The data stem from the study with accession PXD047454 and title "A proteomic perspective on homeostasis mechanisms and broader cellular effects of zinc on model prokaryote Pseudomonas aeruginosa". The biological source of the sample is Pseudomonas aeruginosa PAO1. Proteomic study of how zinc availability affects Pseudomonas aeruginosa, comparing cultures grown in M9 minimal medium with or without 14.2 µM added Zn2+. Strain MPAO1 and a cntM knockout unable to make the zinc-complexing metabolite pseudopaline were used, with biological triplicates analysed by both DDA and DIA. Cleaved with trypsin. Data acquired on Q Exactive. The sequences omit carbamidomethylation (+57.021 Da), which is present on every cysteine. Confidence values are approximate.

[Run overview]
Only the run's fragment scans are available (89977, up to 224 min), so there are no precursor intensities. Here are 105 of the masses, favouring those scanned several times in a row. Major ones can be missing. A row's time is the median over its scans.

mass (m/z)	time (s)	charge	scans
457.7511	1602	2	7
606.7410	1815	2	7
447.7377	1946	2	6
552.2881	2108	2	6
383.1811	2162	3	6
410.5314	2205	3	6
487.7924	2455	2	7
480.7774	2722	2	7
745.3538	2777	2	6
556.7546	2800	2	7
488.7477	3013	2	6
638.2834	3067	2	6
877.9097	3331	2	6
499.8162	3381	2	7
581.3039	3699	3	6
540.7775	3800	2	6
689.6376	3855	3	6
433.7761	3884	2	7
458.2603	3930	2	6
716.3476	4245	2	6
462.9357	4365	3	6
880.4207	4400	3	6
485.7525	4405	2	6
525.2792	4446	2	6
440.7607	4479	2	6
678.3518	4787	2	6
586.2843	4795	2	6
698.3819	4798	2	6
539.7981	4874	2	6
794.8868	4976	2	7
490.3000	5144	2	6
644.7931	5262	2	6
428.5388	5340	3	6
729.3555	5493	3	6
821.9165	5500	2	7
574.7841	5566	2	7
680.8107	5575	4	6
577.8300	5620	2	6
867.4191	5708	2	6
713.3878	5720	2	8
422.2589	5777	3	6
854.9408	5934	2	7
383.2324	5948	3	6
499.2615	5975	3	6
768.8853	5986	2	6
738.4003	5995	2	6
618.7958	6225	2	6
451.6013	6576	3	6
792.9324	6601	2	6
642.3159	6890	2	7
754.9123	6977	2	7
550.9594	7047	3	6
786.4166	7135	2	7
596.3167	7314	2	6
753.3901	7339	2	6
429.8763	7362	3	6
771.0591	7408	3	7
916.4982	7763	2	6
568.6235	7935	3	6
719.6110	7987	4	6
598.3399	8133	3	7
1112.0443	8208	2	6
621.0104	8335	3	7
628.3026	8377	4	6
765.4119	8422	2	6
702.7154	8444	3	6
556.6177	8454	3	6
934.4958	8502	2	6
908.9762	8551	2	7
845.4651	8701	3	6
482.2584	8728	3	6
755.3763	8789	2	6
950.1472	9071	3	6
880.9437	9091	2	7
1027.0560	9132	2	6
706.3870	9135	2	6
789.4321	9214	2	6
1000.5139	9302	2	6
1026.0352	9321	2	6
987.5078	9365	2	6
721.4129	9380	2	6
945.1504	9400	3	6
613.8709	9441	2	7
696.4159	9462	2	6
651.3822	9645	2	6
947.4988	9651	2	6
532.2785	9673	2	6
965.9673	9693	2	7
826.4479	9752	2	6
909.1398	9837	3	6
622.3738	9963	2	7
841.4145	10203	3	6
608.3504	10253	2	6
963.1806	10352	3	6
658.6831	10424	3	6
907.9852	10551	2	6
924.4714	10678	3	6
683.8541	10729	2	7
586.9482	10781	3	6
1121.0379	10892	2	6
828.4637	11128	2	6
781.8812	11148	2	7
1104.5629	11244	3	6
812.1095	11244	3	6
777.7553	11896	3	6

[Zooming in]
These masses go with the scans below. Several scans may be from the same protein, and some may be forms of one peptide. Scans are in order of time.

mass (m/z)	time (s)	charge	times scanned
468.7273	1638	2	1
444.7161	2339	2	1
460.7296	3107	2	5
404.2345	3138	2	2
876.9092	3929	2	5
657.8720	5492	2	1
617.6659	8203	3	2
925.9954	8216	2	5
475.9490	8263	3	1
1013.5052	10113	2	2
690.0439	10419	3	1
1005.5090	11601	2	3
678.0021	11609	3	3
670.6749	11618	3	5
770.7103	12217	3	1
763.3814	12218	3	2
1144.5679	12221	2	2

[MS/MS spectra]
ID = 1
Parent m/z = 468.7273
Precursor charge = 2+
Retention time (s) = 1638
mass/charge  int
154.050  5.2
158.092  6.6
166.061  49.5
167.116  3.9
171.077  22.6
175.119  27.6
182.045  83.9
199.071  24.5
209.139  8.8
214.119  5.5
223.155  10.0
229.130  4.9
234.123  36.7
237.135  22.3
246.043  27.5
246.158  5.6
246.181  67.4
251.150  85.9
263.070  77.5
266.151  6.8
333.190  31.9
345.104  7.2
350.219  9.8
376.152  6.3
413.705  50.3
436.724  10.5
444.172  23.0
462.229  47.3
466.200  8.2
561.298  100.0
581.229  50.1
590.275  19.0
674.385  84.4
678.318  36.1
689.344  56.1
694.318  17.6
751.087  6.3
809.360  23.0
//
Interpretation: DM(ox)IVESAR 99%
Annotated peaks: y1-NH3+ 158.092, y1+ 175.119, b2-CH4SO+ 199.071, y2-NH3+ 229.130, y2+ 246.158, b2+ 263.070, y3+ 333.190, b3+ 376.152, precursor-CH4SO++ 436.724, y4+ 462.229, y5+ 561.298, y6+ 674.385

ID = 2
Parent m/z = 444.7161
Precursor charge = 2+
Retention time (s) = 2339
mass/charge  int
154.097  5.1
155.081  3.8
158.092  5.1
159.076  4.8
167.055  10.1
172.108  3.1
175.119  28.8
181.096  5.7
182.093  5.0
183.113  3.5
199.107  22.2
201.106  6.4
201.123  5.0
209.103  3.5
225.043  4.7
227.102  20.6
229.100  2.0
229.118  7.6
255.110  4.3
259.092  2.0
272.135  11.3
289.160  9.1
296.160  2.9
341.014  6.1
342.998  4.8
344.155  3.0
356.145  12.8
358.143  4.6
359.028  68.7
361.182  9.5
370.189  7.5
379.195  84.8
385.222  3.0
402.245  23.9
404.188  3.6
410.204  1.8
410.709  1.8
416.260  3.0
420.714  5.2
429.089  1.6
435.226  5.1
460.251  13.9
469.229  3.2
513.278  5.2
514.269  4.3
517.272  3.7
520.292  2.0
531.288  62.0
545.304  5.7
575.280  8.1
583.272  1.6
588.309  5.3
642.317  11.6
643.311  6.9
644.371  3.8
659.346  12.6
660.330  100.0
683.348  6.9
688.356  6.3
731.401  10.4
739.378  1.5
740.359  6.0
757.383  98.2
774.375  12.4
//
Interpretation: MPEEINR 99%
Annotated peaks: y1-NH3+ 158.092, y1+ 175.119, int. PE-CO 199.107, a2+ 201.106, int. PE 227.102, b2+ 229.100, int. EE 259.092, y2-NH3+ 272.135, y2+ 289.160, int. PEE 356.145, b3+ 358.143, y6-H2O++ 370.189, y6++ 379.195, y3-NH3+ 385.222, y3+ 402.245, int. PEEI 469.229, y4-H2O+ 513.278, y4+ 531.288, int. PEEIN 583.272, y5-H2O+ 642.317, y5+ 660.330, y6-H2O+ 739.378, y6-NH3+ 740.359, y6+ 757.383

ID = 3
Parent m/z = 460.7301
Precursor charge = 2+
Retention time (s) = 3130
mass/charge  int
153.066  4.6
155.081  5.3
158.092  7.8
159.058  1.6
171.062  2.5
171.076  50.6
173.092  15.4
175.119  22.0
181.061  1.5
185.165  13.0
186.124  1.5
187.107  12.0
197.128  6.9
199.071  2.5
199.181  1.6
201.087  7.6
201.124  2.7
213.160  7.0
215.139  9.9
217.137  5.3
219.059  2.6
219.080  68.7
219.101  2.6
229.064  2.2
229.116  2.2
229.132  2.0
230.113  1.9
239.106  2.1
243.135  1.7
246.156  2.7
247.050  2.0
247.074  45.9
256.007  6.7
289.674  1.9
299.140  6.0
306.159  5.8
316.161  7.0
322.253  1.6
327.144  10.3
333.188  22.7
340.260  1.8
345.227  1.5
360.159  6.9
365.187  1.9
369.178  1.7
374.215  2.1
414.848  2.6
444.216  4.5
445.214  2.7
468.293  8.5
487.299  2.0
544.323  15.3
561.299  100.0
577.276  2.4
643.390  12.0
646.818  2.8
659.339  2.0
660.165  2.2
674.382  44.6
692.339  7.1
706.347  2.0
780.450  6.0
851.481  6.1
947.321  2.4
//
Relative to scan 1, the neutral mass is about 15.99 Da lighter. The peaks in common include scan 1's y1+, y2+, y3+, y5+ and y6+. Moved by the same mass: that scan's b2+ to 247.074, b3+ to 360.159.
Interpretation: DMIVESAR 98%
Annotated peaks: y1-NH3+ 158.092, y1+ 175.119, int. IV-CO 185.165, int. VE-CO 201.124, int. IV 213.160, a2+ 219.080, b2-H2O+ 229.064, int. VE 229.116, y2-NH3+ 229.132, y2+ 246.156, b2+ 247.074, y3-NH3+ 316.161, y3+ 333.188, b3+ 360.159, y4-H2O+ 444.216, y5+ 561.299, y6+ 674.382

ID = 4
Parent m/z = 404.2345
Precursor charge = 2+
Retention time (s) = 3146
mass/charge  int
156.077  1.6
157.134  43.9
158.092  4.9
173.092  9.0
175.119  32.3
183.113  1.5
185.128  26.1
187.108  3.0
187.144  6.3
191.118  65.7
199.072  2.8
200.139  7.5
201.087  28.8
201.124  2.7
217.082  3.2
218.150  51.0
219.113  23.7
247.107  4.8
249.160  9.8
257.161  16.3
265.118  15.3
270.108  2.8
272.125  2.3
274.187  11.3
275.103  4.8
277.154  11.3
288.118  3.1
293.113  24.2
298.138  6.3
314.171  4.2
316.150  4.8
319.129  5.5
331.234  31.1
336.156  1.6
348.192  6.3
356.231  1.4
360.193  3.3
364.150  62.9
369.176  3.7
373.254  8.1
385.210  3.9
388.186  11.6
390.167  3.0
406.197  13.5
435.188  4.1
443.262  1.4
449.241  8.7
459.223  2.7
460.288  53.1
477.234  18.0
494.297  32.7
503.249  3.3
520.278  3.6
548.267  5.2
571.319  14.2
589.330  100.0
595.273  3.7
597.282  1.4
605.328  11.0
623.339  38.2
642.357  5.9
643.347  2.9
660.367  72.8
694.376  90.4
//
Interpretation: IAEYLAK 99%
Annotated peaks: a2+ 157.134, b2+ 185.128, y2-H2O+ 200.139, y2-NH3+ 201.124, y2+ 218.150, b3+ 314.171, y3+ 331.234, int. YLA 348.192, int. AEY 364.150, int. EYL-H2O 388.186, int. EYL 406.197, a4+ 449.241, b4-H2O+ 459.223, b4+ 477.234, y4+ 494.297, y5-H2O+ 605.328, y5+ 623.339, b6-H2O+ 643.347, y6+ 694.376
Probably mixed in: FAESVVR/2 at m/z 404.22, with y1+ 175.119, b2+ 219.113, y2+ 274.187, y3+ 373.254, b4+ 435.188, y4+ 460.288, y5+ 589.330, y6+ 660.367

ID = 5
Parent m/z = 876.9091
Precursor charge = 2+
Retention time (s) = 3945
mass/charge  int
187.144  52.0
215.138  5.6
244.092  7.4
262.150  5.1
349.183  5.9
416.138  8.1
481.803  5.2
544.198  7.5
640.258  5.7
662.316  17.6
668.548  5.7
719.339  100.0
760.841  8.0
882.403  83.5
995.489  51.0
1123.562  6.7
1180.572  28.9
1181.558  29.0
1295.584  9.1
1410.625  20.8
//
Interpretation: TIQDDGQLYGGGQASSR 99%
Annotated peaks: a2+ 187.144, b2+ 215.138, int. QD 244.092, y2+ 262.150, y3+ 349.183, int. QDDG 416.138, y7+ 662.316, y8+ 719.339, y15-H2O++ 760.841, y9+ 882.403, y10+ 995.489, y11+ 1123.562, y12+ 1180.572, y13+ 1295.584, y14+ 1410.625

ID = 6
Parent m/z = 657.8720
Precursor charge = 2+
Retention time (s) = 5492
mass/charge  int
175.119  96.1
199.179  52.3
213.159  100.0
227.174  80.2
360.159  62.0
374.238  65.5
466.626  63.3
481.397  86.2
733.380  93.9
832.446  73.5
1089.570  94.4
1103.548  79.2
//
Interpretation: LLANAVTLQSER 90%
Annotated peaks: y1+ 175.119, a2+ 199.179, b2+ 227.174, y6+ 733.380, y7+ 832.446

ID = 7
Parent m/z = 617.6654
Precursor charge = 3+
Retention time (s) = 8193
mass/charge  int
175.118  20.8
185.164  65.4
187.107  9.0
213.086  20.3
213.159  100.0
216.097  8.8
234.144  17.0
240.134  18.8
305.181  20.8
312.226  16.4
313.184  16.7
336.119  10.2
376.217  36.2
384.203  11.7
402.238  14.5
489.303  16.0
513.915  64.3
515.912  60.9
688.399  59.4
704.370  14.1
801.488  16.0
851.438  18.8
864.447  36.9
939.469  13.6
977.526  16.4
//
Interpretation: VLVYGDTNSTLAGALAASK 90%
Annotated peaks: a2+ 185.164, b2+ 213.159, int. TN 216.097, y2+ 234.144, y3+ 305.181, b3+ 312.226, int. LAGA 313.184, int. YGD 336.119, y4+ 376.217, y5+ 489.303, y8+ 688.399, y9+ 801.488

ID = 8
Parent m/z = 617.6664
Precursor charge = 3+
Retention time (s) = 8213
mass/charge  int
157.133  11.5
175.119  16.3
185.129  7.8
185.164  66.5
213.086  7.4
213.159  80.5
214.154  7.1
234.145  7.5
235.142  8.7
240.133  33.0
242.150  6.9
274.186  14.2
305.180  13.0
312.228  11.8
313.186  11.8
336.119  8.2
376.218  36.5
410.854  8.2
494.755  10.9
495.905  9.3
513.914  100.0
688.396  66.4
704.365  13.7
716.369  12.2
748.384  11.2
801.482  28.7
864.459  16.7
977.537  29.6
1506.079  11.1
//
Same precursor as scan 7 and at about the same time. Recurring here: that scan's b2+, b3+, y2+, y3+, y4+, y8+ and y9+.
Interpretation: VLVYGDTNSTLAGALAASK 90%
Annotated peaks: int. LA-CO 157.133, int. LA 185.129, a2+ 185.164, b2+ 213.159, y2+ 234.145, int. LAG 242.150, y3+ 305.180, b3+ 312.228, int. LAGA 313.186, int. YGD 336.119, y4+ 376.218, y8+ 688.396, b7+ 748.384, y9+ 801.482

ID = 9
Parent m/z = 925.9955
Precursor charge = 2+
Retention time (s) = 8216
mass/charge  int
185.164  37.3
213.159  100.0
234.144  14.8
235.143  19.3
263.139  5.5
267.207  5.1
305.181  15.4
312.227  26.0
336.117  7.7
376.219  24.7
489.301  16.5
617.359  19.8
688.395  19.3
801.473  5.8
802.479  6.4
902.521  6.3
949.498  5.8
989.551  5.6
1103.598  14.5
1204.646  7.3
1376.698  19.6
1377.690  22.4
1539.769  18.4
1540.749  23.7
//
The same neutral mass as scan 8, in a different charge state and at about the same time. Shared peaks include that scan's b2+, b3+, y2+, y3+, y4+, y8+ and y9+.
Interpretation: VLVYGDTNSTLAGALAASK 99%
Annotated peaks: a2+ 185.164, b2+ 213.159, y2+ 234.144, int. VY-CO 235.143, int. VY 263.139, y3+ 305.181, b3+ 312.227, int. YGD 336.117, y4+ 376.219, y5+ 489.301, y7+ 617.359, y8+ 688.395, y9+ 801.473, y10+ 902.521, y11+ 989.551, y12+ 1103.598, y13+ 1204.646, y15+ 1376.698, y16+ 1539.769

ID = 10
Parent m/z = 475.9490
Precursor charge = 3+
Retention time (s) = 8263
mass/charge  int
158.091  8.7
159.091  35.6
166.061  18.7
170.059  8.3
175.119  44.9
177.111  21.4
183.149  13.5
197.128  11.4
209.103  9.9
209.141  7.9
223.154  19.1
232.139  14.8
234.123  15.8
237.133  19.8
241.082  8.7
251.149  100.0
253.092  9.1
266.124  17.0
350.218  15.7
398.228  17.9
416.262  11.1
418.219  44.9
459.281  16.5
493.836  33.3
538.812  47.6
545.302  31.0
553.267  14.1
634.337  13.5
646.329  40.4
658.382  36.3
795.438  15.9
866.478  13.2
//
Interpretation: LHVPIAHIEAGLR 99%
Annotated peaks: y1-NH3+ 158.091, y1+ 175.119, int. VP 197.128, int. AH 209.103, int. HV-CO 209.141, a2+ 223.154, int. HV 237.133, b2+ 251.149, b3+ 350.218, y7++ 398.228, y4+ 416.262, y10++ 538.812, y5+ 545.302, y6+ 658.382, y7+ 795.438, y8+ 866.478
Probably mixed in: AGHISSVQEVWGR/3 at m/z 475.91, with y2+ 232.139, b3+ 266.124, y3+ 418.219, b6+ 553.267, y5+ 646.329

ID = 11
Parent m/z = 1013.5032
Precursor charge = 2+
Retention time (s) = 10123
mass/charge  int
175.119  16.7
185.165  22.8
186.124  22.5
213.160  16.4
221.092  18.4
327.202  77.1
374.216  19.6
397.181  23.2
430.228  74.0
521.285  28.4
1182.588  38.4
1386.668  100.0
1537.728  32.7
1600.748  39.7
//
Interpretation: IVNVGDVM(ox)QDSALFFAQR 90%
Annotated peaks: y1+ 175.119, a2+ 185.165, b2+ 213.160, b3+ 327.202, y3+ 374.216, y4+ 521.285, y10+ 1182.588, y14+ 1600.748

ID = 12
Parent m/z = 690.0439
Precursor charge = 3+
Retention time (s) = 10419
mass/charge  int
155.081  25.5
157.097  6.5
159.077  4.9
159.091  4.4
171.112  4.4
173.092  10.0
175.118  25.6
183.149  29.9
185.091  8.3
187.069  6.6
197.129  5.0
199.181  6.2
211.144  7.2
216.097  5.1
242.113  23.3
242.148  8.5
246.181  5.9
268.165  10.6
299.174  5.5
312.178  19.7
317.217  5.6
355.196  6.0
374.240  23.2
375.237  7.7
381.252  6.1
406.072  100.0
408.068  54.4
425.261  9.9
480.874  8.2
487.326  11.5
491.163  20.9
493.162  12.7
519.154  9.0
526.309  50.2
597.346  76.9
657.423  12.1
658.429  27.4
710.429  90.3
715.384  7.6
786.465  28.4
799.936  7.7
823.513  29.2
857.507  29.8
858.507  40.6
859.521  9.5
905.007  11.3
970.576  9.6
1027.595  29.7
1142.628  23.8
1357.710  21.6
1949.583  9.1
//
Interpretation: ATSPIGLASQDGFILATLHR 99%
Annotated peaks: b2-H2O+ 155.081, int. SP-CO 157.097, int. AS 159.077, int. IG 171.112, b2+ 173.092, y1+ 175.118, int. PI-CO 183.149, int. SP 185.091, int. PI 211.144, int. SQ 216.097, b3-H2O+ 242.113, int. GLA 242.148, int. PIG 268.165, y5++ 299.174, y2+ 312.178, int. SPIG 355.196, int. FIL 374.240, int. PIGL 381.252, y3+ 425.261, y4+ 526.309, y5+ 597.346, y6+ 710.429, y15++ 799.936, y7+ 823.513, y17++ 905.007, y8+ 970.576, y9+ 1027.595, y10+ 1142.628, y12+ 1357.710

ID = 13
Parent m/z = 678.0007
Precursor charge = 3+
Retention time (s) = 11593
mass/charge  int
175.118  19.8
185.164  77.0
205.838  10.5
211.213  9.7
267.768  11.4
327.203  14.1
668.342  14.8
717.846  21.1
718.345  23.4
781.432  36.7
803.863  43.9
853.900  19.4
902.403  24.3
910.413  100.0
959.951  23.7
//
Interpretation: IVNVGDVMQDSALFFAQR + a sodium ion in place of a proton (+21.982 Da) (site open) 40%; else something unlisted 60%
Annotated peaks: y1+ 175.118, a2+ 185.164, b3+ 327.203, y5+ 668.342, y12++ 717.846, y12++ isotope 718.345, y6+ 781.432, y14++ 803.863, y16++ 910.413, y17++ 959.951

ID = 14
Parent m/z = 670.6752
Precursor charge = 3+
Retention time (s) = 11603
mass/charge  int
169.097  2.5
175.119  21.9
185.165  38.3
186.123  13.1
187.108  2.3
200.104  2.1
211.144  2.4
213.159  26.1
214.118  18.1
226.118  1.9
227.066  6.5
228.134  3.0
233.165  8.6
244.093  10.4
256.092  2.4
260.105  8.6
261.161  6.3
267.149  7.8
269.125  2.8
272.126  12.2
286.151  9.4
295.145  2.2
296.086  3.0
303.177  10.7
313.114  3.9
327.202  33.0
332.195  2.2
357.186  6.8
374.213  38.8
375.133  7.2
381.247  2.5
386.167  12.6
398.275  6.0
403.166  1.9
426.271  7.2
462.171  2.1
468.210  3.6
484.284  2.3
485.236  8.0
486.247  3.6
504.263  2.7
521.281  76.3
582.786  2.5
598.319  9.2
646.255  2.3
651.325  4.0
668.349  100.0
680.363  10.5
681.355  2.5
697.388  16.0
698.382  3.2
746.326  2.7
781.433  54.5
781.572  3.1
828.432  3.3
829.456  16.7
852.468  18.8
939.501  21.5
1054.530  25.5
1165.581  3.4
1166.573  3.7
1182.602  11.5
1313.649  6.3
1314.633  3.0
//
Compared with scan 11, the neutral mass is about 15.99 Da lighter. Recurring here: scan 11's b2+, b3+, y1+, y3+ and y4+.
Interpretation: IVNVGDVMQDSALFFAQR 99%
Annotated peaks: y1+ 175.119, a2+ 185.165, int. VN-CO 186.123, int. AQ 200.104, b2+ 213.159, int. VN 214.118, int. LF-CO 233.165, int. QD 244.093, int. MQ 260.105, int. LF 261.161, int. FF-CO 267.149, int. VGD 272.126, y2-NH3+ 286.151, int. FF 295.145, y2+ 303.177, b3+ 327.202, int. ALF 332.195, y3-NH3+ 357.186, y3+ 374.213, int. MQD 375.133, int. NVGD 386.167, a4+ 398.275, int. GDVM 403.166, b4+ 426.271, y4+ 521.281, y10-H2O++ 582.786, b6+ 598.319, y5-NH3+ 651.325, y5+ 668.349, b7-NH3+ 680.363, b7+ 697.388, y6+ 781.433, b8+ 828.432, y7+ 852.468, y8+ 939.501, y9+ 1054.530

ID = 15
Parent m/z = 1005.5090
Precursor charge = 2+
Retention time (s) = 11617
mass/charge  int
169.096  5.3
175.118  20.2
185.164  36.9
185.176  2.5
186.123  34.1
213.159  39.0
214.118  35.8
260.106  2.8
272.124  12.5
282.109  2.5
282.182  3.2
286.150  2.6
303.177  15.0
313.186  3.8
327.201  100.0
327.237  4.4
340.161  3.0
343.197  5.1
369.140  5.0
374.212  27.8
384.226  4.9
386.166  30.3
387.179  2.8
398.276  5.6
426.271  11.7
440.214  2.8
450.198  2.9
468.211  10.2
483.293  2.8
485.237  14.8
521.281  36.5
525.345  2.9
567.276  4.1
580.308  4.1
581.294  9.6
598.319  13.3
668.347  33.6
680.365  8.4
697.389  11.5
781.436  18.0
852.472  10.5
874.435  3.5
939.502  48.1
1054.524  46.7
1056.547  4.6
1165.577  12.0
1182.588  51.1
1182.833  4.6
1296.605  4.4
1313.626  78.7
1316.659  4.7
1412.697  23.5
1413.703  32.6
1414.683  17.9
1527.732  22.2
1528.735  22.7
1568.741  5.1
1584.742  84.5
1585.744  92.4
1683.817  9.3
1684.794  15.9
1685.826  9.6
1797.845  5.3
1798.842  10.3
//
Same neutral mass as scan 14, in a different charge state and at about the same time. Shared peaks include that scan's y2+, y3+, y4+, y5+, y6+, y7+, y8+ and y9+.
Interpretation: IVNVGDVMQDSALFFAQR 99%
Annotated peaks: y1+ 175.118, a2+ 185.164, int. VN-CO 186.123, b2+ 213.159, int. VN 214.118, int. MQ 260.106, int. VGD 272.124, y2-NH3+ 286.150, y2+ 303.177, int. VNV 313.186, b3+ 327.201, y3+ 374.212, int. NVGD 386.166, a4+ 398.276, b4+ 426.271, b5+ 483.293, y4+ 521.281, b6-H2O+ 580.308, b6-NH3+ 581.294, b6+ 598.319, y5+ 668.347, b7-NH3+ 680.365, b7+ 697.389, y6+ 781.436, y7+ 852.472, y8+ 939.502, y9+ 1054.524, y10-NH3+ 1165.577, y10+ 1182.588, y11-NH3+ 1296.605, y11+ 1313.626, y12+ 1412.697, y12+ isotope 1413.703, y13+ 1527.732, y13+ isotope 1528.735, y14+ 1584.742, y14+ isotope 1585.744, y15+ 1683.817, y16+ 1797.845, y16+ isotope 1798.842

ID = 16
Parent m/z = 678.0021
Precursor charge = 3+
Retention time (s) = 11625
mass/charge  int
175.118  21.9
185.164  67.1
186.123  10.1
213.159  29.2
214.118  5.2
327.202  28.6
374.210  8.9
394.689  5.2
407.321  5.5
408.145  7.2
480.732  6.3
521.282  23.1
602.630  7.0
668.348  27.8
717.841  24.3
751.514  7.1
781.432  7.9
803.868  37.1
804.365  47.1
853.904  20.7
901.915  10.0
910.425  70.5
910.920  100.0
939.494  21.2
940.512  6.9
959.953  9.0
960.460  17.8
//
Compared with scan 14, the neutral mass is about 21.98 Da heavier. The peaks in common include that scan's b2+, b3+, y1+, y3+, y4+, y5+, y6+ and y8+.
Interpretation: IVNVGDVMQDSALFFAQR with a sodium ion in place of a proton (+21.982 Da) (unlocalised) 90%
Annotated peaks: y1+ 175.118, a2+ 185.164, int. VN-CO 186.123, b2+ 213.159, int. VN 214.118, b3+ 327.202, y3+ 374.210, y4+ 521.282, y5+ 668.348, y12++ 717.841, y6+ 781.432, y14++ 803.868, y14++ isotope 804.365, y16-NH3++ 901.915, y16++ 910.425, y16++ isotope 910.920, y8+ 939.494, y17++ 959.953, y17++ isotope 960.460

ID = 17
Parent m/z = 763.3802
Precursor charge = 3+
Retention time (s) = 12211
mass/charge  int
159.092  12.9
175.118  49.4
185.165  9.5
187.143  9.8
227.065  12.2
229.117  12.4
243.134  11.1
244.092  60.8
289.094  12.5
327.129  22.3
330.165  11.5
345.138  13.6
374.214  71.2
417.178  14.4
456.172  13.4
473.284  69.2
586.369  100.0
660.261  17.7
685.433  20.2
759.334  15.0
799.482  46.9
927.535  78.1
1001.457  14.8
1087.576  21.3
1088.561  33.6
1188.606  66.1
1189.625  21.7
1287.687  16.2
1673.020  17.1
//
Interpretation: DQTEWVELVTCGANVLVGAAR 99%
Annotated peaks: W immonium 159.092, y1+ 175.118, b2-NH3+ 227.065, int. VE 229.117, int. EL 243.134, b2+ 244.092, int. CGA 289.094, b3-H2O+ 327.129, b3+ 345.138, y4+ 374.214, int. TEW 417.178, b4-H2O+ 456.172, y5+ 473.284, y6+ 586.369, b5+ 660.261, y7+ 685.433, b6+ 759.334, y8+ 799.482, y10+ 927.535, b8+ 1001.457, y11+ 1087.576, y12+ 1188.606, y13+ 1287.687

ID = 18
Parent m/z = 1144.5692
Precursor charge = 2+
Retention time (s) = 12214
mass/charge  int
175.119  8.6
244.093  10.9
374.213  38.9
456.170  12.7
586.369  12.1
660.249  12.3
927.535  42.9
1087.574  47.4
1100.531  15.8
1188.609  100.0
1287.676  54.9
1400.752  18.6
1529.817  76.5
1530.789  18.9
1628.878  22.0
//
Same neutral mass as scan 17, at another charge and at about the same time. Recurring here: that scan's b2+, y1+, y4+, y6+, y10+, y11+, y12+ and y13+.
Interpretation: DQTEWVELVTCGANVLVGAAR 99%
Annotated peaks: y1+ 175.119, b2+ 244.093, y4+ 374.213, b4-H2O+ 456.170, y6+ 586.369, y10+ 927.535, y11+ 1087.574, b9+ 1100.531, y12+ 1188.609, y13+ 1287.676, y14+ 1400.752, y15+ 1529.817, y16+ 1628.878

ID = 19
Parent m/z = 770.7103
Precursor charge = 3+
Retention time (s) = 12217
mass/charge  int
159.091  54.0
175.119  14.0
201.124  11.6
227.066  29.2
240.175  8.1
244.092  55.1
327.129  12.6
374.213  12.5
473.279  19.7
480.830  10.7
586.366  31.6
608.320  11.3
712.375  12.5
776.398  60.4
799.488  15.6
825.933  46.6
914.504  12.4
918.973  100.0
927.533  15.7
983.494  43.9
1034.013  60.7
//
Compared with scan 18, this peptide measures about 21.99 Da heavier. The peaks in common include that scan's b2+, y1+, y4+, y6+ and y10+.
Interpretation: DQTEWVELVTCGANVLVGAAR and a sodium ion in place of a proton (+21.982 Da), position not fixed by the fragments 90%
Annotated peaks: W immonium 159.091, y1+ 175.119, int. VT 201.124, b2-NH3+ 227.066, b2+ 244.092, b3-H2O+ 327.129, y4+ 374.213, y5+ 473.279, y6+ 586.366, y15++ 776.398, y16++ 825.933, y17++ 918.973, y10+ 927.533, y18++ 983.494, y19++ 1034.013

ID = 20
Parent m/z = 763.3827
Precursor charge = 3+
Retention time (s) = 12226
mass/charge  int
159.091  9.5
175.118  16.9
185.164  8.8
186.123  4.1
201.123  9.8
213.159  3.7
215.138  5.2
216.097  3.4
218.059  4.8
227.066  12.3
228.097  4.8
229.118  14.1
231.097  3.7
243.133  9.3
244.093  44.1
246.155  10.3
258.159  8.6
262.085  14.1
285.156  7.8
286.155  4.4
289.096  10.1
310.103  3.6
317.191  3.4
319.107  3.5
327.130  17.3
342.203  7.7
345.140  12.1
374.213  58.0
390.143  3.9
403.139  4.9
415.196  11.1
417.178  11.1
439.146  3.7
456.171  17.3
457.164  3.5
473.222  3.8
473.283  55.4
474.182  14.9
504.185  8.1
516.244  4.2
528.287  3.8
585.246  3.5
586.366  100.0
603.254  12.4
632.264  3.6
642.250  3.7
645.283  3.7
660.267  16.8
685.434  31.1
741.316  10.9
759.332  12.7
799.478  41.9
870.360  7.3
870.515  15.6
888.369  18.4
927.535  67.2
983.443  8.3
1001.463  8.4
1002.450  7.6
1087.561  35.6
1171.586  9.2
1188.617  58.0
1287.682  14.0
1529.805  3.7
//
Same neutral mass as scan 18, at another charge and at about the same time. The peaks in common include scan 18's y1+, y4+, y6+, y10+, y11+, y12+, y13+ and y15+.
Interpretation: DQTEWVELVTCGANVLVGAAR 99%
Annotated peaks: W immonium 159.091, y1+ 175.118, int. LV-CO 185.164, int. VT 201.123, int. LV 213.159, int. EL-CO 215.138, a2+ 216.097, int. CG 218.059, b2-NH3+ 227.066, int. VE 229.118, int. TE 231.097, int. EL 243.133, b2+ 244.093, y2+ 246.155, int. WV-CO 258.159, int. TC 262.085, int. ANV 285.156, int. WV 286.155, int. CGA 289.096, y3+ 317.191, int. TCG 319.107, b3-H2O+ 327.130, int. VEL 342.203, b3+ 345.140, y4+ 374.213, int. TCGA 390.143, int. CGAN 403.139, int. EWV 415.196, int. TEW 417.178, b4-H2O+ 456.171, y5+ 473.283, b4+ 474.182, int. TEWV 516.244, y6+ 586.366, a5+ 632.264, b5-H2O+ 642.250, b5+ 660.267, y7+ 685.434, b6-H2O+ 741.316, b6+ 759.332, y8+ 799.478, b7-H2O+ 870.360, y9+ 870.515, b7+ 888.369, y10+ 927.535, b8-H2O+ 983.443, b8+ 1001.463, y11+ 1087.561, y12-NH3+ 1171.586, y12+ 1188.617, y13+ 1287.682, y15+ 1529.805

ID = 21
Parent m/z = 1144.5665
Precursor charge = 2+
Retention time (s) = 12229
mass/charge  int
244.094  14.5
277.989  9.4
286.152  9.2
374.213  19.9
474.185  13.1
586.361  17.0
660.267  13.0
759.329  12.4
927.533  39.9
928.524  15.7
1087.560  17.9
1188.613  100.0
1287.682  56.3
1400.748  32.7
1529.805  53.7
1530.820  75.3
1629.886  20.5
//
The same neutral mass as scan 17, at another charge and at about the same time. Shared peaks include scan 17's b5+, b6+, y4+, y6+, y10+, y11+, y12+ and y13+.
Interpretation: DQTEWVELVTCGANVLVGAAR 99%
Annotated peaks: b2+ 244.094, int. WV 286.152, y4+ 374.213, b4+ 474.185, y6+ 586.361, b5+ 660.267, b6+ 759.329, y10+ 927.533, y11+ 1087.560, y12+ 1188.613, y13+ 1287.682, y14+ 1400.748, y15+ 1529.805, y15+ isotope 1530.820

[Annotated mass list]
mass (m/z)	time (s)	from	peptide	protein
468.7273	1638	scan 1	DM(ox)IVESAR	wbpI
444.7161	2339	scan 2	MPEEINR	wbpI
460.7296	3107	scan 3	DMIVESAR	wbpI
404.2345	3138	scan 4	IAEYLAK	wbpI
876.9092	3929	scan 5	TIQDDGQLYGGGQASSR	wbpI
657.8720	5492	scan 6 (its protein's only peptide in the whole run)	LLANAVTLQSER	cobL (rests on one peptide)
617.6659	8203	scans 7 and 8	VLVYGDTNSTLAGALAASK	wbpI
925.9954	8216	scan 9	VLVYGDTNSTLAGALAASK	wbpI
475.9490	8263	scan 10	LHVPIAHIEAGLR	wbpI
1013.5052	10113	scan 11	IVNVGDVM(ox)QDSALFFAQR	wbpI
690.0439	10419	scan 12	ATSPIGLASQDGFILATLHR	wbpI
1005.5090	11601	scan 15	IVNVGDVMQDSALFFAQR	wbpI
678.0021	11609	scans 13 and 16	IVNVGDVMQDSALFFAQR + a sodium ion in place of a proton (+21.982 Da) (site open)	wbpI
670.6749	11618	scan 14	IVNVGDVMQDSALFFAQR	wbpI
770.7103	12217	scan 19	DQTEWVELVTCGANVLVGAAR + a sodium ion in place of a proton (+21.982 Da) (site open)	wbpI
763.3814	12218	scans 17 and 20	DQTEWVELVTCGANVLVGAAR	wbpI
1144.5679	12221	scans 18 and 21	DQTEWVELVTCGANVLVGAAR	wbpI

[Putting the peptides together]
- Scans 1, 2, 3, 4, 5, 7, 8, 9, 10, 11, 12, 14, 15, 16, 17, 18, 19, 20 and 21: 9 peptides of UDP-2,3-diacetamido-2,3-dideoxy-D-glucuronate 2-epimerase (wbpI, G3XD61). These scans cover residues 91-122, 128-134, 167-204, 296-324 and 330-353 of its 354 residues. Scan 13 may belong here too.